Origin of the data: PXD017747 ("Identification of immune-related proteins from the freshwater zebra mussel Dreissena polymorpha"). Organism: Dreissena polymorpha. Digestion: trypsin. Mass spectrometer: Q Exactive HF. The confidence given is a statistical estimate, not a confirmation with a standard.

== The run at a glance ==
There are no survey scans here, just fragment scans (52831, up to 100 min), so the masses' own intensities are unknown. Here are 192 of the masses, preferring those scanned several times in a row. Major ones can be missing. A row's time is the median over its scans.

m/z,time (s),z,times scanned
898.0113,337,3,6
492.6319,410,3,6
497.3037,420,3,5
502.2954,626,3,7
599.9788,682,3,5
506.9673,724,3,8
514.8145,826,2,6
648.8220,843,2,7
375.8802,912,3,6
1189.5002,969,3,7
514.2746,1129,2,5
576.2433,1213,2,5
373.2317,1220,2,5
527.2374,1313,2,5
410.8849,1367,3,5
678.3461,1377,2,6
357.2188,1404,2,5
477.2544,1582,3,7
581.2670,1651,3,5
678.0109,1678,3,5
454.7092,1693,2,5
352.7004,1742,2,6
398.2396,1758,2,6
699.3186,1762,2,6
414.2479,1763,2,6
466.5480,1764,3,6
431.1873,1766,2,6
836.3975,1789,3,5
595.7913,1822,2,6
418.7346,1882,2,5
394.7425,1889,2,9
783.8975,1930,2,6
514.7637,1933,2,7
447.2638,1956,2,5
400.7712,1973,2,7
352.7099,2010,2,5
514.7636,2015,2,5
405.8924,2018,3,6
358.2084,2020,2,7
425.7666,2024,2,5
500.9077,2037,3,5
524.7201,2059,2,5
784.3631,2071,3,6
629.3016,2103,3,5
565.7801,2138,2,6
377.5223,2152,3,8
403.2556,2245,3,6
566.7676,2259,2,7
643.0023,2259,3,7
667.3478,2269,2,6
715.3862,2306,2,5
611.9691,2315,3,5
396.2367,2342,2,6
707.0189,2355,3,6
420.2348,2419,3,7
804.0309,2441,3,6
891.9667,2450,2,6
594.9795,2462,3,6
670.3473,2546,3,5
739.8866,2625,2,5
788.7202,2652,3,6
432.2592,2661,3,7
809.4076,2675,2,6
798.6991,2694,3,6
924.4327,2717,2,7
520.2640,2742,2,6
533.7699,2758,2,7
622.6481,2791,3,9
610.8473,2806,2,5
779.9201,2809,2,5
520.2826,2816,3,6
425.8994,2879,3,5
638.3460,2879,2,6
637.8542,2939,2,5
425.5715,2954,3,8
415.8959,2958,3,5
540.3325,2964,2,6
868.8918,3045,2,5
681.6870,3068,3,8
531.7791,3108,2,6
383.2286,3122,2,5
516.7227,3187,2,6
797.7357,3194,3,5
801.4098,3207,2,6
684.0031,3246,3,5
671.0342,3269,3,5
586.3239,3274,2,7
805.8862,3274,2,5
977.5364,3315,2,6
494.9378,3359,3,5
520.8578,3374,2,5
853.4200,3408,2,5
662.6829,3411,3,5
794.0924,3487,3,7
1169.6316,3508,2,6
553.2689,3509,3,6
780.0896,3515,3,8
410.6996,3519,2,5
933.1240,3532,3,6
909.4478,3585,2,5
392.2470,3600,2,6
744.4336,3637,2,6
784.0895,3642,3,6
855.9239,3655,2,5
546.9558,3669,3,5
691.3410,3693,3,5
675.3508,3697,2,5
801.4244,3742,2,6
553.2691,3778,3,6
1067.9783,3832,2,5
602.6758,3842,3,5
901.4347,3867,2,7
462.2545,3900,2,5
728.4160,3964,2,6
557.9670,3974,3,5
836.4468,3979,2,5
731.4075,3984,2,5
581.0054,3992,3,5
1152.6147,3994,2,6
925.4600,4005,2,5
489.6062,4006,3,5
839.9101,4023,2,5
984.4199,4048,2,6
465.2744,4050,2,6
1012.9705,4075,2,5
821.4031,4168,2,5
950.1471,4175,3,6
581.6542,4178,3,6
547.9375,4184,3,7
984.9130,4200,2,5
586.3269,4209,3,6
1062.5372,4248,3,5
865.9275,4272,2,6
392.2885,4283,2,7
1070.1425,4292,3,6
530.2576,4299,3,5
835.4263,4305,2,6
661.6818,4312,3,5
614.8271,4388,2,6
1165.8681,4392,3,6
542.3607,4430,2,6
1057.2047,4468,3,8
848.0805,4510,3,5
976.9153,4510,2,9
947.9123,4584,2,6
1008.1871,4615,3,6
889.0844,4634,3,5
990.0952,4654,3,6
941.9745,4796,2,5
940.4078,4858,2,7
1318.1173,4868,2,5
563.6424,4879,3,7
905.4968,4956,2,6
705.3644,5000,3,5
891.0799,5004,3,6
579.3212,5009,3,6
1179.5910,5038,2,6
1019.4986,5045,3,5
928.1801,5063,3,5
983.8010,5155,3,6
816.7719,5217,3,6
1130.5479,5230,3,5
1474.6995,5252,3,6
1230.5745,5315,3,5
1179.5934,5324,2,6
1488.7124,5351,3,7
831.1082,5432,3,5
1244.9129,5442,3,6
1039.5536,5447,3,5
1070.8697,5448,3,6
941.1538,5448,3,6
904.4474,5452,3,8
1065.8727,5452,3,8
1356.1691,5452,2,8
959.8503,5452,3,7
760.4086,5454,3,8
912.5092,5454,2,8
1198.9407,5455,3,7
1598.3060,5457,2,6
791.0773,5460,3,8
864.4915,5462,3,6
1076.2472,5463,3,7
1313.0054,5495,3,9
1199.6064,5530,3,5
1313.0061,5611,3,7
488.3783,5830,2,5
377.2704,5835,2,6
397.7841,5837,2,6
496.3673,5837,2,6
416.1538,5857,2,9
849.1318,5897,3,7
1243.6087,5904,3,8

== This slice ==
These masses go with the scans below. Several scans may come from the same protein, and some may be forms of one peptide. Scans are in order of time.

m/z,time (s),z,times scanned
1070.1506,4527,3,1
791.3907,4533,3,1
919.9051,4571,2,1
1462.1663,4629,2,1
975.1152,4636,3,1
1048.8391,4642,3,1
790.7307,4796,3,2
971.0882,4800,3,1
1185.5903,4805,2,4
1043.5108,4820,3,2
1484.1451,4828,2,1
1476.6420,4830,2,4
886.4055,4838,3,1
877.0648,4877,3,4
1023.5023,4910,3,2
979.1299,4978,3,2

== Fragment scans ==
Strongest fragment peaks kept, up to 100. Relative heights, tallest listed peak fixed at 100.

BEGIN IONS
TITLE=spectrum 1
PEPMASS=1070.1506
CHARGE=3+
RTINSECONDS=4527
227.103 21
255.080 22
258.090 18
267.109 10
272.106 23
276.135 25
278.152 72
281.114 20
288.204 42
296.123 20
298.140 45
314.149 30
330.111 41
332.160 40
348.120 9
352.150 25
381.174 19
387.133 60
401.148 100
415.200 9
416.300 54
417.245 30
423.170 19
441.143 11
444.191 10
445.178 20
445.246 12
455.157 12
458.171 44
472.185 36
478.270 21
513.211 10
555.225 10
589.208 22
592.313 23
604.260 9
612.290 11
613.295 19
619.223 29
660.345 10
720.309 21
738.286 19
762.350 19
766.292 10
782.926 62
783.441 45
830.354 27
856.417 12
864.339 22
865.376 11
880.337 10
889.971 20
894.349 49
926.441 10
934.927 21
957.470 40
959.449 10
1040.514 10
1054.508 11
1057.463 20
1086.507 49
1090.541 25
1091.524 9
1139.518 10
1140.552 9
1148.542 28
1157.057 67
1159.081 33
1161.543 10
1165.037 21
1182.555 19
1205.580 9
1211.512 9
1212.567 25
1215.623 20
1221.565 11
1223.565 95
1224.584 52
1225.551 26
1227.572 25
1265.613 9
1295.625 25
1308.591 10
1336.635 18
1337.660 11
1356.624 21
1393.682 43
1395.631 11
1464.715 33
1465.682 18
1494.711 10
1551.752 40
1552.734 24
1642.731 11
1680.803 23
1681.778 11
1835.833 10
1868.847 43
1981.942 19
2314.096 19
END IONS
Proposed peptide: C[Carbamidomethyl]PESM[Oxidation]FQPSFLGMESAGIHETTYNSIMK
Certainty: 85%
Competing matches: C[Carbamidomethyl]PESMFQP[Oxidation]SFLGMESAGIHETTYNSIMK 5%
Localization is not certain.
From: a variant or close relative of Actin (DPMN_090958, A0A9D4QYS5)
Marked peaks (first sequence): 278.152 is y2 +MK; 478.270 is y4 +SI; 592.313 is y5 +N; 856.417 is y7 +TY; 957.470 is y8 +T; 1086.507 is y9 +E; 1223.565 is y10 +H; 612.290 is y10 2+; 1336.635 is y11 +I; 1393.682 is y12 +G; 1464.715 is y13 +A; 1551.752 is y14 +S; 1680.803 is y15 +E; 1868.847 is y17 +GM; 934.927 is y17 2+; 1981.942 is y18 +L; 1157.057 is y21 2+ +PSF; 258.090 is b2 +C[Carbamidomethyl]P; 387.133 is b3 +E; 1205.580 is y10-H2O; 1148.542 is y21-NH3 2+; 1212.567 is y22-NH3 2+; 314.149 is internal PSF-H2O; 330.111 is internal MES-H2O; 332.160 is internal PSF; 348.120 is internal MES; 423.170 is internal M[Oxidation]FQ; 445.246 is internal PSFL

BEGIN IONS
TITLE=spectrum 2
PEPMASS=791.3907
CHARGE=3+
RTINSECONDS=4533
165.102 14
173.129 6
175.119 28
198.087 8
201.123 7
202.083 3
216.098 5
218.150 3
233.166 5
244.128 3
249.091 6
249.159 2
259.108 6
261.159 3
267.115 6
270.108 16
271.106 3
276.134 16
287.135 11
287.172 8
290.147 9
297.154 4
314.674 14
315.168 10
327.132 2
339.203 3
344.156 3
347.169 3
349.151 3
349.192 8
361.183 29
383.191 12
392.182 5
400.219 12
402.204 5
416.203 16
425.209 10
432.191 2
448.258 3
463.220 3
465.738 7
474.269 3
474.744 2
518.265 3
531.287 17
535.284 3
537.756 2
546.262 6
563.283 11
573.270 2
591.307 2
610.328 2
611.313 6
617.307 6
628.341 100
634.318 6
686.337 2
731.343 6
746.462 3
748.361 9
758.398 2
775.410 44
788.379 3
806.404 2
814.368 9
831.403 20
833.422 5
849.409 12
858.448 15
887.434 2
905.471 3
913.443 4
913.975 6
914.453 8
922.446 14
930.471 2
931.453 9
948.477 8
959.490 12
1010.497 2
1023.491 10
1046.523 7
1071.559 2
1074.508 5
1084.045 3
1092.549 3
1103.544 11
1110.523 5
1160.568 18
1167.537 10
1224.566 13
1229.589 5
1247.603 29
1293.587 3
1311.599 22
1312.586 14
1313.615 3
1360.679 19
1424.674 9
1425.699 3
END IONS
Proposed peptide: [Carbamyl]-KDLYANTVLSGGSTM[Oxidation]FPGIADR
Certainty: 65%
Competing matches: K[Carbamyl]DLYANTVLSGGSTM[Oxidation]FPGIADR 25%
Localization is not certain.
From: a variant or close relative of Actin (DPMN_090958, A0A9D4QYS5)
Marked peaks (first sequence): 175.119 is y1 +R; 290.147 is y2 +D; 361.183 is y3 +A; 474.269 is y4 +I; 531.287 is y5 +G; 628.341 is y6 +P; 314.674 is y6 2+; 775.410 is y7 +F; 922.446 is y8 +M[Oxidation]; 1023.491 is y9 +T; 1110.523 is y10 +S; 1167.537 is y11 +G; 1224.566 is y12 +G; 1311.599 is y13 +S; 1424.674 is y14 +L; 287.135 is b2 +[Carbamyl]-KD; 400.219 is b3 +L; 563.283 is b4 +Y; 634.318 is b5 +A; 748.361 is b6 +N; 849.409 is b7 +T; 425.209 is b7 2+; 948.477 is b8 +V; 474.744 is b8 2+; 344.156 is y3-NH3; 610.328 is y6-H2O; 611.313 is y6-NH3; 858.448 is y8-CH4SO; 959.490 is y9-CH4SO; 1046.523 is y10-CH4SO; 1103.544 is y11-CH4SO; 1160.568 is y12-CH4SO; 1247.603 is y13-CH4SO; 1293.587 is y13-H2O; 1360.679 is y14-CH4SO; 270.108 is b2-NH3; 383.191 is b3-NH3; 831.403 is b7-H2O; 416.203 is b7-H2O 2+; 930.471 is b8-H2O; 931.453 is b8-NH3; 465.738 is b8-H2O 2+; 535.284 is a4; 173.129 is internal TV-CO; 198.087 is internal NT-H2O; 201.123 is internal TV; 202.083 is internal SGG; 216.098 is internal NT; 249.091 is internal TM[Oxidation]; 297.154 is internal NTV-H2O; 315.168 is internal NTV; 339.203 is internal PGIA; 349.151 is internal YAN; 392.182 is internal DLY; 463.220 is internal DLYA

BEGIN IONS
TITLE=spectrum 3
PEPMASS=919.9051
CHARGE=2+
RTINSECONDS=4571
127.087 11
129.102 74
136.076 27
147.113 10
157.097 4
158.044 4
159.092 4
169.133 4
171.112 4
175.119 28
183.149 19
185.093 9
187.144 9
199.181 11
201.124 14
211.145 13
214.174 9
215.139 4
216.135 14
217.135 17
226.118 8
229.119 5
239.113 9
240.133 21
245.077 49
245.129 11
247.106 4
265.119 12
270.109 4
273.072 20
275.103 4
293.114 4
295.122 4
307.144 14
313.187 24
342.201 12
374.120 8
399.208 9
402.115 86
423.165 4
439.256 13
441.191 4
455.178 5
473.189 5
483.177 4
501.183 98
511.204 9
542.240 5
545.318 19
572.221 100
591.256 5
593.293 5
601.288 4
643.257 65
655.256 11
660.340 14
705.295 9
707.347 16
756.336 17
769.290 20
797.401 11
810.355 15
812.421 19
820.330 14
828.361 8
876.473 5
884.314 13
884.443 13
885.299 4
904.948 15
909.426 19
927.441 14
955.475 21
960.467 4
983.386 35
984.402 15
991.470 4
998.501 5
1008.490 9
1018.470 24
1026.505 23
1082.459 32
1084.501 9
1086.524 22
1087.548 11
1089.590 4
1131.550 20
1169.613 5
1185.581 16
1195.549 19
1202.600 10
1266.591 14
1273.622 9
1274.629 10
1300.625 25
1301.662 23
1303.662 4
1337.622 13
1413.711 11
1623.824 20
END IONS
Proposed peptide: DDGDVAALVVDNGSGM[Oxidation]C[Carbamidomethyl]K
Certainty: 90%
From: a variant or close relative of Actin (DPMN_090958, A0A9D4QYS5)
Marked peaks: 147.113 is y1 +K; 307.144 is y2 +C[Carbamidomethyl]; 511.204 is y4 +GM[Oxidation]; 655.256 is y6 +GS; 769.290 is y7 +N; 884.314 is y8 +D; 983.386 is y9 +V; 1082.459 is y10 +V; 1195.549 is y11 +L; 1266.591 is y12 +A; 1337.622 is y13 +A; 955.475 is b10; 129.102 is y1-H2O; 591.256 is y6-CH4SO; 705.295 is y7-CH4SO; 820.330 is y8-CH4SO; 1018.470 is y10-CH4SO; 1131.550 is y11-CH4SO; 1273.622 is y13-CH4SO; 1274.629 is y13-CH4SO isotope

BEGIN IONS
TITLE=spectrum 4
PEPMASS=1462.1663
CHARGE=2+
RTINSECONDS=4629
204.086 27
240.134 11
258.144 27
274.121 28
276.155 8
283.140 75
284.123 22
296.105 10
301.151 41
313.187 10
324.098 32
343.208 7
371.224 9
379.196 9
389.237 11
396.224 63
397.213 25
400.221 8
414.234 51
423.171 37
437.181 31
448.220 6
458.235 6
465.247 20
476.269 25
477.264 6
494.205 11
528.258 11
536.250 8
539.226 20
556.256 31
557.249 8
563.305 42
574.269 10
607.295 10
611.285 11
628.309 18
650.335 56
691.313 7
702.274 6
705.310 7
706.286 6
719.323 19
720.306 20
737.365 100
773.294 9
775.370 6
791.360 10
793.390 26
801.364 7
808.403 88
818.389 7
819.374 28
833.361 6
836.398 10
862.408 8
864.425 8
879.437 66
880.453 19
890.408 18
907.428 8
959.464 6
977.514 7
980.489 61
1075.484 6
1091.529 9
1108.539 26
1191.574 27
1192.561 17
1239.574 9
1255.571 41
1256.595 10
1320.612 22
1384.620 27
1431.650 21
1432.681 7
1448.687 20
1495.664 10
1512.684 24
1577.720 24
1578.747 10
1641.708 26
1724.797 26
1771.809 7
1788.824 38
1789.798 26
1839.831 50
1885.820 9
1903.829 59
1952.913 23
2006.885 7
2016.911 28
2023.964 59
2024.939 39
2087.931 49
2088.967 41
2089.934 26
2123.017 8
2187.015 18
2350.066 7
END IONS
Proposed peptide: EK[Carbamyl]LC[Carbamidomethyl]YVALDFEQEM[Oxidation]QTAASSSSLEK
Certainty: 90%
From: a variant or close relative of Actin (DPMN_090958, A0A9D4QYS5)
Marked peaks: 276.155 is y2 +EK; 389.237 is y3 +L; 476.269 is y4 +S; 563.305 is y5 +S; 650.335 is y6 +S; 737.365 is y7 +S; 808.403 is y8 +A; 879.437 is y9 +A; 980.489 is y10 +T; 1108.539 is y11 +Q; 1255.571 is y12 +M[Oxidation]; 1384.620 is y13 +E; 1512.684 is y14 +Q; 1641.708 is y15 +E; 1788.824 is y16 +F; 1903.829 is y17 +D; 2016.911 is y18 +L; 2087.931 is y19 +A; 2350.066 is y21 +YV; 301.151 is b2 +EK[Carbamyl]; 414.234 is b3 +L; 574.269 is b4 +C[Carbamidomethyl]; 836.398 is b6 +YV; 907.428 is b7 +A; 258.144 is y2-H2O; 371.224 is y3-H2O; 862.408 is y9-NH3; 1091.529 is y11-NH3; 1448.687 is y14-CH4SO; 1495.664 is y14-NH3; 1577.720 is y15-CH4SO; 1724.797 is y16-CH4SO; 1839.831 is y17-CH4SO; 1885.820 is y17-H2O; 1952.913 is y18-CH4SO; 2123.017 is y20-CH4SO; 283.140 is b2-H2O; 284.123 is b2-NH3; 396.224 is b3-H2O; 397.213 is b3-NH3; 556.256 is b4-H2O; 557.249 is b4-NH3; 719.323 is b5-H2O; 720.306 is b5-NH3; 818.389 is b6-H2O; 819.374 is b6-NH3; 890.408 is b7-NH3; 274.121 is internal LC[Carbamidomethyl]; 296.105 is internal C[Carbamidomethyl]Y-CO; 324.098 is internal C[Carbamidomethyl]Y; 423.171 is internal C[Carbamidomethyl]YV; 437.181 is internal LC[Carbamidomethyl]Y; 494.205 is internal C[Carbamidomethyl]YVA; 536.250 is internal LC[Carbamidomethyl]YV

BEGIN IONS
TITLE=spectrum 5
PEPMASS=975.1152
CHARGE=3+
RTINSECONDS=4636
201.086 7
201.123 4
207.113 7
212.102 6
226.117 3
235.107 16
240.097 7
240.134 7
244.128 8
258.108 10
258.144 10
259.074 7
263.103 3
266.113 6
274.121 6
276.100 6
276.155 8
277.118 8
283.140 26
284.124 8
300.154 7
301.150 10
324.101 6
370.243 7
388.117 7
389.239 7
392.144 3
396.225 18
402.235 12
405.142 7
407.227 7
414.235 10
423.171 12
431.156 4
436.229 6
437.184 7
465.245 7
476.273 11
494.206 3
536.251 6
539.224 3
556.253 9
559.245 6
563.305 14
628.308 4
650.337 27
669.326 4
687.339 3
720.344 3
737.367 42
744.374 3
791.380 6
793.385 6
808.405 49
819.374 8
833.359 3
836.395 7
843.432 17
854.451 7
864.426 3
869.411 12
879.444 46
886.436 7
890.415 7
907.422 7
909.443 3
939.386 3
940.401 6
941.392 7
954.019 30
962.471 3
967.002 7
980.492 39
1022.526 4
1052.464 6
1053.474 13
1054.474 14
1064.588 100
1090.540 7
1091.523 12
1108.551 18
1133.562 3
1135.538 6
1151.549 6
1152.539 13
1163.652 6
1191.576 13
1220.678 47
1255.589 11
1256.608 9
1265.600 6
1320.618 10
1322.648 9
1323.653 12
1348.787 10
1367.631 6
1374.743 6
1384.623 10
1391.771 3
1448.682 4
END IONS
Same neutral mass as scan 4, at another charge and at about the same time. Shared peaks include that scan's y6, y7, y8, y9, y10, y11, y12 and y13.
Proposed peptide: EK[Carbamyl]LC[Carbamidomethyl]YVALDFEQEM[Oxidation]QTAASSSSLEK
Certainty: 90%
From: a variant or close relative of Actin (DPMN_090958, A0A9D4QYS5)
Marked peaks: 276.155 is y2 +EK; 389.239 is y3 +L; 476.273 is y4 +S; 563.305 is y5 +S; 650.337 is y6 +S; 737.367 is y7 +S; 808.405 is y8 +A; 879.444 is y9 +A; 980.492 is y10 +T; 1108.551 is y11 +Q; 1255.589 is y12 +M[Oxidation]; 1384.623 is y13 +E; 301.150 is b2 +EK[Carbamyl]; 414.235 is b3 +L; 836.395 is b6 +C[Carbamidomethyl]YV; 907.422 is b7 +A; 1135.538 is b9 +LD; 258.144 is y2-H2O; 720.344 is y7-NH3; 791.380 is y8-NH3; 962.471 is y10-H2O; 1090.540 is y11-H2O; 1091.523 is y11-NH3; 1448.682 is y14-CH4SO; 283.140 is b2-H2O; 284.124 is b2-NH3; 396.225 is b3-H2O; 556.253 is b4-H2O; 819.374 is b6-NH3; 890.415 is b7-NH3; 1265.600 is b10-NH3; 201.123 is internal SL; 226.117 is internal TAA-H2O; 235.107 is internal DF-CO; 240.097 is internal EQ-H2O; 244.128 is internal TAA; 258.108 is internal EQ; 263.103 is internal DF; 274.121 is internal LC[Carbamidomethyl]; 276.100 is internal M[Oxidation]Q; 277.118 is internal FE; 300.154 is internal ALD; 324.101 is internal C[Carbamidomethyl]Y; 392.144 is internal DFE; 405.142 is internal QEM[Oxidation]; 423.171 is internal C[Carbamidomethyl]YV; 437.184 is internal LC[Carbamidomethyl]Y; 494.206 is internal C[Carbamidomethyl]YVA; 536.251 is internal LC[Carbamidomethyl]YV

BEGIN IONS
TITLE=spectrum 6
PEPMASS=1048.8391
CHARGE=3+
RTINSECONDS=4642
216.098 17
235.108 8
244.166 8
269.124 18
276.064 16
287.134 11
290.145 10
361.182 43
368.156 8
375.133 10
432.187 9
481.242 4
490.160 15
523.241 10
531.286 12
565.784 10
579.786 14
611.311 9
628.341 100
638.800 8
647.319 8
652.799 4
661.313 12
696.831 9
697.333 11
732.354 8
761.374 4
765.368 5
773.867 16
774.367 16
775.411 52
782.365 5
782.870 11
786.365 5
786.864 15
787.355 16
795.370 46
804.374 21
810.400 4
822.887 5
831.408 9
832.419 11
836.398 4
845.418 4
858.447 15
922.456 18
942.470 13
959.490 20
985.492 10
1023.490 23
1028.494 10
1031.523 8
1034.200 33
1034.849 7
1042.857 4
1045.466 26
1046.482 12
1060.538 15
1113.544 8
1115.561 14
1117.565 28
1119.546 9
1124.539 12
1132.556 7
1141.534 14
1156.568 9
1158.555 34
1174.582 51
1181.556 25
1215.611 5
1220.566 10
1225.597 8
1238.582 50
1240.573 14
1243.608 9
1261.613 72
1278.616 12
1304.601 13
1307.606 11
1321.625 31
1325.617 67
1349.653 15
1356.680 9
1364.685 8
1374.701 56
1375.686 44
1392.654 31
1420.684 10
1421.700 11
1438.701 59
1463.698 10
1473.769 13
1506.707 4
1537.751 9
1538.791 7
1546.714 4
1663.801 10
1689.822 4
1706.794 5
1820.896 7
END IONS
Proposed peptide: C[Carbamidomethyl]DVDIRK[Carbamyl]DLYANTVLSGGTTM[Oxidation]FPGIADR
Certainty: 90%
From: a variant or close relative of Actin (DPMN_090958, A0A9D4QYS5)
Marked peaks: 290.145 is y2 +DR; 361.182 is y3 +A; 531.286 is y5 +GI; 628.341 is y6 +P; 775.411 is y7 +F; 922.456 is y8 +M[Oxidation]; 1023.490 is y9 +T; 1124.539 is y10 +T; 1181.556 is y11 +G; 1238.582 is y12 +G; 1325.617 is y13 +S; 1438.701 is y14 +L; 1537.751 is y15 +V; 276.064 is b2 +C[Carbamidomethyl]D; 375.133 is b3 +V; 490.160 is b4 +D; 1045.466 is b8; 523.241 is b8 2+; 1158.555 is b9 +L; 579.786 is b9 2+; 1321.625 is b10 +Y; 661.313 is b10 2+; 1392.654 is b11 +A; 696.831 is b11 2+; 1506.707 is b12 +N; 804.374 is b13 2+ +T; 1706.794 is b14 +V; 1307.606 is b23 2+; 611.311 is y6-NH3; 858.447 is y8-CH4SO; 959.490 is y9-CH4SO; 1060.538 is y10-CH4SO; 1117.565 is y11-CH4SO; 1174.582 is y12-CH4SO; 1220.566 is y12-H2O; 1261.613 is y13-CH4SO; 1374.701 is y14-CH4SO; 1420.684 is y14-H2O; 1473.769 is y15-CH4SO; 1141.534 is b9-NH3; 1304.601 is b10-NH3; 652.799 is b10-NH3 2+; 795.370 is b13-H2O 2+; 216.098 is internal NT; 235.108 is internal YA; 287.134 is internal K[Carbamyl]D; 697.333 is b11 2+ isotope

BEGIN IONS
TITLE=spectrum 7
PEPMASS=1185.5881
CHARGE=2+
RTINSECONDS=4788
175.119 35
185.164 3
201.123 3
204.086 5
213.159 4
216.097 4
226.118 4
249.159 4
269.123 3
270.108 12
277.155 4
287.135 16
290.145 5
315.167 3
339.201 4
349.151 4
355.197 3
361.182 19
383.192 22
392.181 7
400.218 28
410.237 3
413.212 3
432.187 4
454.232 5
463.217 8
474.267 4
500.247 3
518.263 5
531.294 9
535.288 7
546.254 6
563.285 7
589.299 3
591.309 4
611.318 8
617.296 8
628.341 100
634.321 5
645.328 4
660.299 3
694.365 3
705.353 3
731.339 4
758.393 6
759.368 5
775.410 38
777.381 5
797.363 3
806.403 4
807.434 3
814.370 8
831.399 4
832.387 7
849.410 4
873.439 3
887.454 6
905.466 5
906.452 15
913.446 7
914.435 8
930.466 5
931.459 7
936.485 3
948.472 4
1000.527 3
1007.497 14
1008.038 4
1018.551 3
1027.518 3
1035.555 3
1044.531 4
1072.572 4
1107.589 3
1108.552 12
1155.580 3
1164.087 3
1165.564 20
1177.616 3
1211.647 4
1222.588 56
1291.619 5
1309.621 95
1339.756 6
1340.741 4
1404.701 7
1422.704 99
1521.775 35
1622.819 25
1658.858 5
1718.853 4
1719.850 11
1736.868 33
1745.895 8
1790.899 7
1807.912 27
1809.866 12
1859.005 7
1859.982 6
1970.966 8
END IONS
Relative to scan 6, this peptide measures about 774.33 Da lighter. Recurring here: scan 6's y2, y3, y5, y6 and y7.
Proposed peptide: K[Carbamyl]DLYANTVLSGGTTMFPGIADR
Certainty: 80%
Competing matches: [Carbamyl]-KDLYANTVLSGGTTMFPGIADR 10%
Localization is not certain.
From: a variant or close relative of Actin (DPMN_090958, A0A9D4QYS5)
Marked peaks (first sequence): 175.119 is y1 +R; 290.145 is y2 +D; 361.182 is y3 +A; 474.267 is y4 +I; 531.294 is y5 +G; 628.341 is y6 +P; 775.410 is y7 +F; 906.452 is y8 +M; 1007.497 is y9 +T; 1108.552 is y10 +T; 1165.564 is y11 +G; 1222.588 is y12 +G; 1309.621 is y13 +S; 1422.704 is y14 +L; 1521.775 is y15 +V; 1622.819 is y16 +T; 1736.868 is y17 +N; 1807.912 is y18 +A; 1970.966 is y19 +Y; 287.135 is b2 +K[Carbamyl]D; 400.218 is b3 +L; 563.285 is b4 +Y; 634.321 is b5 +A; 849.410 is b7 +NT; 948.472 is b8 +V; 611.318 is y6-NH3; 1291.619 is y13-H2O; 1404.701 is y14-H2O; 1718.853 is y17-H2O; 1719.850 is y17-NH3; 269.123 is b2-H2O; 270.108 is b2-NH3; 383.192 is b3-NH3; 546.254 is b4-NH3; 617.296 is b5-NH3; 731.339 is b6-NH3; 831.399 is b7-H2O; 832.387 is b7-NH3; 930.466 is b8-H2O; 931.459 is b8-NH3; 1044.531 is b9-NH3; 535.288 is a4; 185.164 is internal VL-CO; 201.123 is internal TV; 213.159 is internal VL; 216.097 is internal NT; 249.159 is internal LY-CO; 277.155 is internal LY; 315.167 is internal NTV; 339.201 is internal PGIA; 349.151 is internal YAN; 392.181 is internal DLY; 454.232 is internal PGIAD; 463.217 is internal DLYA

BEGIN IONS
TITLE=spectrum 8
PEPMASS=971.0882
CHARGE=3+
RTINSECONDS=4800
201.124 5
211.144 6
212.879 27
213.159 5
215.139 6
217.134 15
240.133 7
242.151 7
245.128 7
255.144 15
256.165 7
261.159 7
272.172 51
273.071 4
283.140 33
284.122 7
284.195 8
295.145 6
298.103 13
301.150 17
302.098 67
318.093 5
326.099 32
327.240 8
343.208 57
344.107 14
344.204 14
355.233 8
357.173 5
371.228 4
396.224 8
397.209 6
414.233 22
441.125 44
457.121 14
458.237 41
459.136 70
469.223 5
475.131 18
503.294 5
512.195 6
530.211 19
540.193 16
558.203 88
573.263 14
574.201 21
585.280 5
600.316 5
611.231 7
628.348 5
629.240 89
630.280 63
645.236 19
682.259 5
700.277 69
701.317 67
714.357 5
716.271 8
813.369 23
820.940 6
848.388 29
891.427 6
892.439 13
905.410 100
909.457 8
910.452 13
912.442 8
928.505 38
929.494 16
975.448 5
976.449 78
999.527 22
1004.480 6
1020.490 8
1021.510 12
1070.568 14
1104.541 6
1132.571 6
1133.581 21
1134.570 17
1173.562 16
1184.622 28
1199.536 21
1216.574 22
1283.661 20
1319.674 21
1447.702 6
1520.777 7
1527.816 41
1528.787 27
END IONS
Proposed peptide: C[Carbamidomethyl]DEDVAALVIDNGSGMC[Carbamidomethyl]KAGFAGDDAPR
Certainty: 90%
From: a variant or close relative of Actin (DPMN_090958, A0A9D4QYS5)
Marked peaks: 272.172 is y2 +PR; 343.208 is y3 +A; 458.237 is y4 +D; 573.263 is y5 +D; 630.280 is y6 +G; 701.317 is y7 +A; 848.388 is y8 +F; 905.410 is y9 +G; 976.449 is y10 +A; 1104.541 is y11 +K; 255.144 is y2-NH3; 242.151 is internal VAA; 256.165 is internal AAL; 284.122 is internal DAP; 284.195 is internal ALV; 302.098 is internal DDA; 355.233 is internal VAAL

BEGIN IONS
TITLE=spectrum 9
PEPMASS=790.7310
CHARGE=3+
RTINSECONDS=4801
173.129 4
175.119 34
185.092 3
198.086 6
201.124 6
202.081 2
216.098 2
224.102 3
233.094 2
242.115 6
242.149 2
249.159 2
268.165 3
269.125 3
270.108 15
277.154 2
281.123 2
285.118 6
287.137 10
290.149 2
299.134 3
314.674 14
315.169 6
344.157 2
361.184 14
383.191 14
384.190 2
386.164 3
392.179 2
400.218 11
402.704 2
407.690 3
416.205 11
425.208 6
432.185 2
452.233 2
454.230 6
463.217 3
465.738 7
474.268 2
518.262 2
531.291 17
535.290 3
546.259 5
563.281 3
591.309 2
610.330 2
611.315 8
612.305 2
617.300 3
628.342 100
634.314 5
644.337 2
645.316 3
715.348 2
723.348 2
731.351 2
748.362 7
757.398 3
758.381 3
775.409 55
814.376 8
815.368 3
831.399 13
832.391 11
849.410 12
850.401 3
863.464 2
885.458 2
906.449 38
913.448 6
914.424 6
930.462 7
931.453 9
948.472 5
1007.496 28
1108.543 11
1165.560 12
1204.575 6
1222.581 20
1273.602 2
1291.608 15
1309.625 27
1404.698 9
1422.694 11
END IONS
Relative to scan 6, this peptide measures about 774.32 Da lighter. The peaks in common include scan 6's y2, y3, y5, y6 and y7.
Proposed peptide: [Carbamyl]-KDLYANTVLSGGTTMFPGIADR
Certainty: 85%
Competing matches: K[Carbamyl]DLYANTVLSGGTTMFPGIADR 5%
Localization is not certain.
From: a variant or close relative of Actin (DPMN_090958, A0A9D4QYS5)
Marked peaks (first sequence): 175.119 is y1 +R; 290.149 is y2 +D; 361.184 is y3 +A; 474.268 is y4 +I; 531.291 is y5 +G; 628.342 is y6 +P; 314.674 is y6 2+; 775.409 is y7 +F; 906.449 is y8 +M; 1007.496 is y9 +T; 1108.543 is y10 +T; 1165.560 is y11 +G; 1222.581 is y12 +G; 1309.625 is y13 +S; 1422.694 is y14 +L; 287.137 is b2 +[Carbamyl]-KD; 400.218 is b3 +L; 563.281 is b4 +Y; 634.314 is b5 +A; 748.362 is b6 +N; 849.410 is b7 +T; 425.208 is b7 2+; 948.472 is b8 +V; 344.157 is y3-NH3; 610.330 is y6-H2O; 611.315 is y6-NH3; 757.398 is y7-H2O; 758.381 is y7-NH3; 1204.575 is y12-H2O; 1291.608 is y13-H2O; 1404.698 is y14-H2O; 269.125 is b2-H2O; 270.108 is b2-NH3; 383.191 is b3-NH3; 546.259 is b4-NH3; 617.300 is b5-NH3; 831.399 is b7-H2O; 832.391 is b7-NH3; 416.205 is b7-H2O 2+; 930.462 is b8-H2O; 931.453 is b8-NH3; 465.738 is b8-H2O 2+; 535.290 is a4; 173.129 is internal TV-CO; 198.086 is internal NT-H2O; 201.124 is internal TV; 202.081 is internal SGG; 216.098 is internal NT; 233.094 is internal TM; 242.149 is internal GIA; 249.159 is internal LY-CO; 268.165 is internal PGI; 277.154 is internal LY; 315.169 is internal NTV; 392.179 is internal DLY; 454.230 is internal PGIAD; 463.217 is internal DLYA

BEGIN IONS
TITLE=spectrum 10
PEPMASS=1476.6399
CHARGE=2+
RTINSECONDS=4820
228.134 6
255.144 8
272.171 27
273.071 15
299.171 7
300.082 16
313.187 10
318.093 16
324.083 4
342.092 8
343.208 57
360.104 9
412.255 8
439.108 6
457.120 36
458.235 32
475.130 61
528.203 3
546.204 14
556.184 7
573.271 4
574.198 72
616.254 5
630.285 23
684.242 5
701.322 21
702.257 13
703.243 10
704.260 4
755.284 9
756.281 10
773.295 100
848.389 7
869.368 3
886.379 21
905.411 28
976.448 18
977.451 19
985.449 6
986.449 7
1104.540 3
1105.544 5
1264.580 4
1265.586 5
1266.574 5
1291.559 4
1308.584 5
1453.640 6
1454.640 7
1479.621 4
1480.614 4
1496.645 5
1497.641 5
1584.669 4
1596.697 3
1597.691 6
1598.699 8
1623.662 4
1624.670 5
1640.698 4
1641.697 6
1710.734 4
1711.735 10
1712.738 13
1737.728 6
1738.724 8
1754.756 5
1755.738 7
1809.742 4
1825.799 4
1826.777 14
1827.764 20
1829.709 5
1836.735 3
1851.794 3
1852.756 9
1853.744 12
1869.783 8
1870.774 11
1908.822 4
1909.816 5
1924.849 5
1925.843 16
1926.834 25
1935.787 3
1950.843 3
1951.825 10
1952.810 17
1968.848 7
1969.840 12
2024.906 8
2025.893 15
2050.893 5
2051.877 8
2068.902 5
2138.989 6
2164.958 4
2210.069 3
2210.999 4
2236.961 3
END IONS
Proposed peptide: DDSDFPPIVLDNGS[Formyl]GMC[Carbamidomethyl]KAGFAGDDAPR
Certainty: 20%
Competing matches: DDSDFPPIVLDNGSGMC[Carbamidomethyl]K[Formyl]AGFAGDDAPR 15%; anything else 65%
Localization is not certain.
From: a variant or close relative of Actin (DPMN_090958, A0A9D4QYS5), if the peptide is right
Marked peaks (first sequence): 272.171 is y2 +PR; 343.208 is y3 +A; 458.235 is y4 +D; 630.285 is y6 +GD; 701.322 is y7 +A; 848.389 is y8 +F; 905.411 is y9 +G; 976.448 is y10 +A; 1104.540 is y11 +K; 1264.580 is y12 +C[Carbamidomethyl]; 1624.670 is y16; 1738.724 is y17 +N; 1853.744 is y18 +D; 318.093 is b3 +DDS; 986.449 is b9; 255.144 is y2-NH3; 1836.735 is y18-NH3; 300.082 is b3-H2O; 756.281 is b7-H2O; 869.368 is b8-H2O; 977.451 is y10 isotope; 1105.544 is y11 isotope; 1265.586 is y12 isotope

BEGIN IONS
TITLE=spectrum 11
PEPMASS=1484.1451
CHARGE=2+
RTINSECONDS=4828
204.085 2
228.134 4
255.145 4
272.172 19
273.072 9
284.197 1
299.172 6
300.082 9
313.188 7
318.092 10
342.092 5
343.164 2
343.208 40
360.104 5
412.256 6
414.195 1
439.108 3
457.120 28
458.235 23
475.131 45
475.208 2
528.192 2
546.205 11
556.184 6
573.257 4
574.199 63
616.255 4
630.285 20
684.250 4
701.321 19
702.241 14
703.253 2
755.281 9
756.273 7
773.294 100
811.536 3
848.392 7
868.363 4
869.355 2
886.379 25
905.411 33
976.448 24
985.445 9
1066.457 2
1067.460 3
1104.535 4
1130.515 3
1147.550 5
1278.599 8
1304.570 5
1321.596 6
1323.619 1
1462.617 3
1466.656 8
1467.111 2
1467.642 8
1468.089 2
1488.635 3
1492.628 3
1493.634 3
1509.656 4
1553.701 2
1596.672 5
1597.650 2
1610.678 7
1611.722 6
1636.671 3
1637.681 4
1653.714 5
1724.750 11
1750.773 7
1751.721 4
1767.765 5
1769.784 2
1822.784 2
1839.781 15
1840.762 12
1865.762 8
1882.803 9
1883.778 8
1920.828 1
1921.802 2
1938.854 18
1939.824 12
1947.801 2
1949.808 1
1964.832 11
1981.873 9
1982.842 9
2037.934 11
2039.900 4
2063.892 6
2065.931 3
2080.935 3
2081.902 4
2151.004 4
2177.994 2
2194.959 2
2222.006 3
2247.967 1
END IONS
Proposed peptide: none found

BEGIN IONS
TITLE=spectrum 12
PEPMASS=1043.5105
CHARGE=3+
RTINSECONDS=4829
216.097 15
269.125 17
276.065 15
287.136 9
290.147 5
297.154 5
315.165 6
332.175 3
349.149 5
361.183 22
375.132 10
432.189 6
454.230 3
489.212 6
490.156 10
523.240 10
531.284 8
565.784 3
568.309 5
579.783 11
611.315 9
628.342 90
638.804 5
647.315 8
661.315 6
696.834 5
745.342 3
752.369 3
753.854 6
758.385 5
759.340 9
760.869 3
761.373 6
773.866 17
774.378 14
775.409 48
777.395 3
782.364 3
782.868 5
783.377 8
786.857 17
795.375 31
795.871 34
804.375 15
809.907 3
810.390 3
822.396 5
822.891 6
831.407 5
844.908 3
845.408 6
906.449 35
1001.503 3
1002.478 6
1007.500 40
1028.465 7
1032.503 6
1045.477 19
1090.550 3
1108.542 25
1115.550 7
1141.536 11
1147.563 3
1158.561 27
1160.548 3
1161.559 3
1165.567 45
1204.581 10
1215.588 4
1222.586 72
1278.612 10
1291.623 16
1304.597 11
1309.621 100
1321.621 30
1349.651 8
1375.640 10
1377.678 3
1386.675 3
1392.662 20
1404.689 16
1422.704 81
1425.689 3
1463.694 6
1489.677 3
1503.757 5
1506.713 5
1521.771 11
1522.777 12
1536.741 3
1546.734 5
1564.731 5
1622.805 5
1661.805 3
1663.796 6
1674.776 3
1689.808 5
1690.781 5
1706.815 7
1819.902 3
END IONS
Relative to scan 6, the neutral mass is about 15.99 Da lighter. The peaks in common include scan 6's b12, b13 2+, b14, y2, y3, y5, y6 and y7. Moved by the same mass: scan 6's y8 to 906.449, y9 to 1007.500, y10 to 1108.542, y11 to 1165.567, y12 to 1222.586.
Proposed peptide: C[Carbamidomethyl]DVDIRK[Carbamyl]DLYANTVLSGGTTMFPGIADR
Certainty: 90%
From: a variant or close relative of Actin (DPMN_090958, A0A9D4QYS5)
Marked peaks: 290.147 is y2 +DR; 361.183 is y3 +A; 531.284 is y5 +GI; 628.342 is y6 +P; 775.409 is y7 +F; 906.449 is y8 +M; 1007.500 is y9 +T; 1108.542 is y10 +T; 1165.567 is y11 +G; 1222.586 is y12 +G; 1309.621 is y13 +S; 1422.704 is y14 +L; 1521.771 is y15 +V; 1622.805 is y16 +T; 276.065 is b2 +C[Carbamidomethyl]D; 375.132 is b3 +V; 490.156 is b4 +D; 759.340 is b6 +IR; 1045.477 is b8 +K[Carbamyl]D; 523.240 is b8 2+; 1158.561 is b9 +L; 579.783 is b9 2+; 1321.621 is b10 +Y; 661.315 is b10 2+; 1392.662 is b11 +A; 696.834 is b11 2+; 1506.713 is b12 +N; 753.854 is b12 2+; 804.375 is b13 2+ +T; 1706.815 is b14 +V; 1819.902 is b15 +L; 611.315 is y6-NH3; 758.385 is y7-NH3; 1147.563 is y11-H2O; 1204.581 is y12-H2O; 1291.623 is y13-H2O; 1404.689 is y14-H2O; 1503.757 is y15-H2O; 1141.536 is b9-NH3; 1304.597 is b10-NH3; 1375.640 is b11-NH3; 1489.677 is b12-NH3; 745.342 is b12-NH3 2+; 795.375 is b13-H2O 2+; 795.871 is b13-NH3 2+; 1689.808 is b14-NH3; 844.908 is b14-H2O 2+; 845.408 is b14-NH3 2+; 1002.478 is b18-NH3 2+; 216.097 is internal NT; 287.136 is internal K[Carbamyl]D; 297.154 is internal NTV-H2O; 315.165 is internal NTV; 349.149 is internal YAN; 454.230 is internal PGIAD; 1522.777 is y15 isotope

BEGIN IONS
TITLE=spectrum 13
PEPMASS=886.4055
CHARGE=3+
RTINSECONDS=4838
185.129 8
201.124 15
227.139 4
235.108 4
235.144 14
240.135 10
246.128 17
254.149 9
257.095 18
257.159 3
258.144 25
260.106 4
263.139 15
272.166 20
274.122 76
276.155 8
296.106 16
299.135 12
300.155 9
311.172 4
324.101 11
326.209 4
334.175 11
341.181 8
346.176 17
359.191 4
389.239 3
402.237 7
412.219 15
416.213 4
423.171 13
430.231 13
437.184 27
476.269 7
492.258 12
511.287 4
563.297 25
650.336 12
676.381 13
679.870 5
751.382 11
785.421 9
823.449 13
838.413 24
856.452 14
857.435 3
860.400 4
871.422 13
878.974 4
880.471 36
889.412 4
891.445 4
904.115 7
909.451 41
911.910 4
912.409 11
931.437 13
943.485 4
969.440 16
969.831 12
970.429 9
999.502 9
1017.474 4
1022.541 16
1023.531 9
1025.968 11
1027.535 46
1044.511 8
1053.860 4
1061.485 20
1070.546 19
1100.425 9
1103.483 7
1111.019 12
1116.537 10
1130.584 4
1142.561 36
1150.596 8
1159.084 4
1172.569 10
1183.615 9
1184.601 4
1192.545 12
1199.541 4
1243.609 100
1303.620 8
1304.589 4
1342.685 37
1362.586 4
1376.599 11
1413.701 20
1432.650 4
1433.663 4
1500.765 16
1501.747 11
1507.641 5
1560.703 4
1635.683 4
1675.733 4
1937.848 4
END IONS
Proposed peptide: LC[Carbamidomethyl]YVALDFDQEMQIASTSSSLEK and a sodium ion in place of a proton (+21.982 Da), position not fixed by the fragments
Certainty: 90%
From: a variant or close relative of Actin (DPMN_090958, A0A9D4QYS5)
Marked peaks: 276.155 is y2 +EK; 389.239 is y3 +L; 476.269 is y4 +S; 563.297 is y5 +S; 650.336 is y6 +S; 751.382 is y7 +T; 838.413 is y8 +S; 909.451 is y9 +A; 1022.541 is y10 +I; 1150.596 is y11 +Q; 1432.650 is y13 +E[Cation:Na]M; 1560.703 is y14 +Q; 1675.733 is y15 +D; 911.910 is y16 2+ +F; 1937.848 is y17 +D; 1025.968 is y18 2+ +L; 1061.485 is y19 2+ +A; 1111.019 is y20 2+ +V; 1192.545 is y21 2+ +Y; 274.122 is b2 +LC[Carbamidomethyl]; 437.184 is b3 +Y; 1376.599 is b11; 1507.641 is b12 +M; 1635.683 is b13 +Q; 258.144 is y2-H2O; 891.445 is y9-H2O; 246.128 is a2; 300.155 is internal ALD; 334.175 is internal YVA; 423.171 is internal C[Carbamidomethyl]YV; 1433.663 is y13 isotope

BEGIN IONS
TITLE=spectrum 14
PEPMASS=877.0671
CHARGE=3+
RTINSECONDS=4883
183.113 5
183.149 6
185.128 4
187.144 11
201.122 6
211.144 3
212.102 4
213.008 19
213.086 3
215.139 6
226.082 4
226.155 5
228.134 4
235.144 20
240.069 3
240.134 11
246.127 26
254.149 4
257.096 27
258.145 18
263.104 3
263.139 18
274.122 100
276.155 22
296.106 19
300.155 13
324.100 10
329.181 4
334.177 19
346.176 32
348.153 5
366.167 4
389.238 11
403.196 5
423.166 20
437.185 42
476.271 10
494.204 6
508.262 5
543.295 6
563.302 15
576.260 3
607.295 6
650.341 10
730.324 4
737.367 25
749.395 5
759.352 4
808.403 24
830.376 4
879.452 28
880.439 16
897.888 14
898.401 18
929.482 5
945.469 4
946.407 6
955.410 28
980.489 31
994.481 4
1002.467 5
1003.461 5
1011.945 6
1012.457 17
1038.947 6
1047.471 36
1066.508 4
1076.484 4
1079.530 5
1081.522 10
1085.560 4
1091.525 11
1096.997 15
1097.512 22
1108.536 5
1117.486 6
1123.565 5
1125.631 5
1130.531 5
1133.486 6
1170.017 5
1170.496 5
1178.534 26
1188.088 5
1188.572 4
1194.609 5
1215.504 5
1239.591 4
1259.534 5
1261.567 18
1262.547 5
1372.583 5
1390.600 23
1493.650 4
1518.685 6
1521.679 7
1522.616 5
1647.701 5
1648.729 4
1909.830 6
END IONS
Relative to scan 4, this peptide measures about 294.14 Da lighter. The peaks in common include that scan's y4, y5, y6, y7, y8, y9, y10 and y11.
Proposed peptide: LC[Carbamidomethyl]YVALDFEQEMQTAASSSSLEK plus a sodium ion in place of a proton (+21.982 Da), site not determined
Certainty: 90%
From: a variant or close relative of Actin (DPMN_090958, A0A9D4QYS5)
Marked peaks: 276.155 is y2 +EK; 389.238 is y3 +L; 476.271 is y4 +S; 563.302 is y5 +S; 650.341 is y6 +S; 737.367 is y7 +S; 808.403 is y8 +A; 879.452 is y9 +A; 980.489 is y10 +T; 1108.536 is y11 +Q; 1518.685 is y14 +QE[Cation:Na]M; 1647.701 is y15 +E; 897.888 is y16 2+ +F; 1909.830 is y17 +D; 955.410 is y17 2+; 1011.945 is y18 2+ +L; 1047.471 is y19 2+ +A; 1096.997 is y20 2+ +V; 1178.534 is y21 2+ +Y; 274.122 is b2 +LC[Carbamidomethyl]; 437.185 is b3 +Y; 607.295 is b5 +VA; 1239.591 is b10; 1390.600 is b11 +E[Cation:Na]; 258.145 is y2-H2O; 1091.525 is y11-NH3; 946.407 is y17-H2O 2+; 1038.947 is y19-NH3 2+; 1170.017 is y21-NH3 2+; 1372.583 is b11-H2O; 246.127 is a2; 183.113 is internal SL-H2O; 185.128 is internal AL; 201.122 is internal SL; 235.144 is internal YV-CO; 263.104 is internal DF; 263.139 is internal YV; 296.106 is internal C[Carbamidomethyl]Y-CO; 300.155 is internal ALD; 324.100 is internal C[Carbamidomethyl]Y; 334.177 is internal YVA; 423.166 is internal C[Carbamidomethyl]YV; 494.204 is internal C[Carbamidomethyl]YVA

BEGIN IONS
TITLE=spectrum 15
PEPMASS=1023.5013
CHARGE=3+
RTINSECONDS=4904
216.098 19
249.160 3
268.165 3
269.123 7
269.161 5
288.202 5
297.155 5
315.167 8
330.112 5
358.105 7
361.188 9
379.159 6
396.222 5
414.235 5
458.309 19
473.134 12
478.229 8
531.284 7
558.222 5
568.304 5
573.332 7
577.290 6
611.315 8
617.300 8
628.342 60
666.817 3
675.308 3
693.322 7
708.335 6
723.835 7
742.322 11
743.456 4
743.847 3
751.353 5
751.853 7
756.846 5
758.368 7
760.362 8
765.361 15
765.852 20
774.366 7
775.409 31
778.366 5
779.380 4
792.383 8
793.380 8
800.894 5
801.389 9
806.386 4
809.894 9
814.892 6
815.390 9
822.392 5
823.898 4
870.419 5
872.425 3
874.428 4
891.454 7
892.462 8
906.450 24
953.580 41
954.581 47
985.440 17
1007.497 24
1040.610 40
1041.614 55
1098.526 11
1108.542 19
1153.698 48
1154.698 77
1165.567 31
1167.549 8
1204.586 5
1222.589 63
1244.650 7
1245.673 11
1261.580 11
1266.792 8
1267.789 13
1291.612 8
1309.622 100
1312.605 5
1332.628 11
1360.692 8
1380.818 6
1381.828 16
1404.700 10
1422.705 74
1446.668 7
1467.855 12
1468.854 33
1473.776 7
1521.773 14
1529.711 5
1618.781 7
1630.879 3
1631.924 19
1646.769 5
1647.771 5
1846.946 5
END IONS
Compared with scan 12, the neutral mass is about 60.03 Da lighter. Shared peaks include that scan's y8, y9, y10, y11, y12, y13, y14 and y15. Moved by the same mass, divided by the ion's charge: that scan's b8 to 985.440, b9 to 1098.526, b10 to 1261.580, b11 to 1332.628, b11 2+ to 666.817.
Proposed peptide: C[Pyro-carbamidomethyl]DVDIRKDLYANTVLSGGTTMFPGIADR
Certainty: 70%
Competing matches: anything else 30%
From: a variant or close relative of Actin (DPMN_090958, A0A9D4QYS5), if the peptide is right
Marked peaks: 531.284 is y5; 628.342 is y6 +P; 775.409 is y7 +F; 906.450 is y8 +M; 1007.497 is y9 +T; 1108.542 is y10 +T; 1165.567 is y11 +G; 1222.589 is y12 +G; 1309.622 is y13 +S; 1422.705 is y14 +L; 1521.773 is y15 +V; 358.105 is b3 +C[Pyro-carbamidomethyl]DV; 473.134 is b4 +D; 742.322 is b6 +IR; 870.419 is b7 +K; 985.440 is b8 +D; 1098.526 is b9 +L; 1261.580 is b10 +Y; 1332.628 is b11 +A; 666.817 is b11 2+; 1446.668 is b12 +N; 723.835 is b12 2+; 774.366 is b13 2+ +T; 823.898 is b14 2+ +V; 611.315 is y6-NH3; 1204.586 is y12-H2O; 1291.612 is y13-H2O; 1404.700 is y14-H2O; 1529.711 is b13-H2O; 765.361 is b13-H2O 2+; 765.852 is b13-NH3 2+; 814.892 is b14-H2O 2+; 815.390 is b14-NH3 2+; 330.112 is a3; 216.098 is internal NT; 268.165 is internal PGI; 297.155 is internal NTV-H2O; 315.167 is internal NTV

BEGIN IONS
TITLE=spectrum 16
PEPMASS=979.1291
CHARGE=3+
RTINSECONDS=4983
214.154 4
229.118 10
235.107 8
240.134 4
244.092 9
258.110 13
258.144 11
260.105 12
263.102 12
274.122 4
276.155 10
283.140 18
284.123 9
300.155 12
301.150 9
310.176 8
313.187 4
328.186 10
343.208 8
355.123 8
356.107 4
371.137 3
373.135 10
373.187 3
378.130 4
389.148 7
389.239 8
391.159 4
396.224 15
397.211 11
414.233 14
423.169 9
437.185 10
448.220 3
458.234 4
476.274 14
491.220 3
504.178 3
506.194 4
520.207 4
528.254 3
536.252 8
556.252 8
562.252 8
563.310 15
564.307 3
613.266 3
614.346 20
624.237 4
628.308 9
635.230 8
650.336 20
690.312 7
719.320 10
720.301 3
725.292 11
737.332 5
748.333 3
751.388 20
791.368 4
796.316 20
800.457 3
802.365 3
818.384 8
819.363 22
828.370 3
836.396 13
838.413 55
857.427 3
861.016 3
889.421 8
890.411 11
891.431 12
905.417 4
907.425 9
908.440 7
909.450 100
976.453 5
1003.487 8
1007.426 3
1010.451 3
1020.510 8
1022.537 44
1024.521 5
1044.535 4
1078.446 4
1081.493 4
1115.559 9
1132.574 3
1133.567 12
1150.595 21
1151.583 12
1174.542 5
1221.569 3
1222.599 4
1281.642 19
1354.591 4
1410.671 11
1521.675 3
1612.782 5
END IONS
Compared with scan 13, this peptide measures about 278.17 Da heavier. Shared peaks include that scan's y4, y5, y6, y7, y8, y9, y10 and y11.
Proposed peptide: EK[Carbamyl]LC[Carbamidomethyl]YVALDFDQEMQIASTSSSLEK
Certainty: 90%
From: a variant or close relative of Actin (DPMN_090958, A0A9D4QYS5)
Marked peaks: 276.155 is y2 +EK; 389.239 is y3 +L; 476.274 is y4 +S; 563.310 is y5 +S; 650.336 is y6 +S; 751.388 is y7 +T; 838.413 is y8 +S; 909.450 is y9 +A; 1022.537 is y10 +I; 1150.595 is y11 +Q; 1281.642 is y12 +M; 1410.671 is y13 +E; 301.150 is b2 +EK[Carbamyl]; 414.233 is b3 +L; 737.332 is b5 +C[Carbamidomethyl]Y; 836.396 is b6 +V; 907.425 is b7 +A; 1020.510 is b8 +L; 258.144 is y2-H2O; 891.431 is y9-H2O; 1132.574 is y11-H2O; 1133.567 is y11-NH3; 283.140 is b2-H2O; 284.123 is b2-NH3; 396.224 is b3-H2O; 397.211 is b3-NH3; 556.252 is b4-H2O; 719.320 is b5-H2O; 720.301 is b5-NH3; 818.384 is b6-H2O; 819.363 is b6-NH3; 889.421 is b7-H2O; 890.411 is b7-NH3; 1003.487 is b8-NH3; 690.312 is b11-H2O 2+; 1221.569 is b21-H2O 2+; 229.118 is internal LD; 235.107 is internal DF-CO; 244.092 is internal DQ; 258.110 is internal QE; 260.105 is internal MQ; 263.102 is internal DF; 274.122 is internal LC[Carbamidomethyl]; 300.155 is internal ALD; 313.187 is internal QIA; 355.123 is internal DQE-H2O; 371.137 is internal QEM-H2O; 373.135 is internal DQE; 378.130 is internal DFD; 389.148 is internal QEM; 391.159 is internal FDQ; 423.169 is internal C[Carbamidomethyl]YV; 437.185 is internal LC[Carbamidomethyl]Y; 504.178 is internal DQEM; 520.207 is internal FDQE; 536.252 is internal LC[Carbamidomethyl]YV

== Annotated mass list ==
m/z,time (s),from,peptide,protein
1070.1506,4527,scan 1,C[Carbamidomethyl]PESM[Oxidation]FQPSFLGMESAGIHETTYNSIMK (site uncertain),a variant or close relative of Actin (A0A9D4QYS5)
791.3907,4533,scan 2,[Carbamyl]-KDLYANTVLSGGSTM[Oxidation]FPGIADR (site uncertain),a variant or close relative of Actin (A0A9D4QYS5)
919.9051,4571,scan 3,DDGDVAALVVDNGSGM[Oxidation]C[Carbamidomethyl]K,a variant or close relative of Actin (A0A9D4QYS5)
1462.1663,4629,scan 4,EK[Carbamyl]LC[Carbamidomethyl]YVALDFEQEM[Oxidation]QTAASSSSLEK,a variant or close relative of Actin (A0A9D4QYS5)
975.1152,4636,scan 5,EK[Carbamyl]LC[Carbamidomethyl]YVALDFEQEM[Oxidation]QTAASSSSLEK,a variant or close relative of Actin (A0A9D4QYS5)
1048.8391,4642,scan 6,C[Carbamidomethyl]DVDIRK[Carbamyl]DLYANTVLSGGTTM[Oxidation]FPGIADR,a variant or close relative of Actin (A0A9D4QYS5)
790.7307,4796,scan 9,[Carbamyl]-KDLYANTVLSGGTTMFPGIADR (site uncertain),a variant or close relative of Actin (A0A9D4QYS5)
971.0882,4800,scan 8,C[Carbamidomethyl]DEDVAALVIDNGSGMC[Carbamidomethyl]KAGFAGDDAPR,a variant or close relative of Actin (A0A9D4QYS5)
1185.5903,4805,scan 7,K[Carbamyl]DLYANTVLSGGTTMFPGIADR (site uncertain),a variant or close relative of Actin (A0A9D4QYS5)
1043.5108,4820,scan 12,C[Carbamidomethyl]DVDIRK[Carbamyl]DLYANTVLSGGTTMFPGIADR,a variant or close relative of Actin (A0A9D4QYS5)
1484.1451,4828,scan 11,not assigned,-
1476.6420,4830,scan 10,DDSDFPPIVLDNGS[Formyl]GMC[Carbamidomethyl]KAGFAGDDAPR (only a guess),"a variant or close relative of Actin (A0A9D4QYS5), if the peptide is right"
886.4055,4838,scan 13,LC[Carbamidomethyl]YVALDFDQEMQIASTSSSLEK with a sodium ion in place of a proton (+21.982 Da); the site is not settled,a variant or close relative of Actin (A0A9D4QYS5)
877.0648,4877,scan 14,LC[Carbamidomethyl]YVALDFEQEMQTAASSSSLEK + a sodium ion in place of a proton (+21.982 Da) (site open),a variant or close relative of Actin (A0A9D4QYS5)
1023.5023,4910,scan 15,C[Pyro-carbamidomethyl]DVDIRKDLYANTVLSGGTTMFPGIADR (uncertain),"a variant or close relative of Actin (A0A9D4QYS5), if the peptide is right"
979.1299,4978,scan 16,EK[Carbamyl]LC[Carbamidomethyl]YVALDFDQEMQIASTSSSLEK,a variant or close relative of Actin (A0A9D4QYS5)

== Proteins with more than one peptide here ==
- Scans 1, 2, 3, 4, 5, 6, 7, 8, 9, 12, 13, 14 and 16: 10 peptides of Actin (DPMN_090958, A0A9D4QYS5) or of its close relatives. Scans 10 and 15 may belong here too.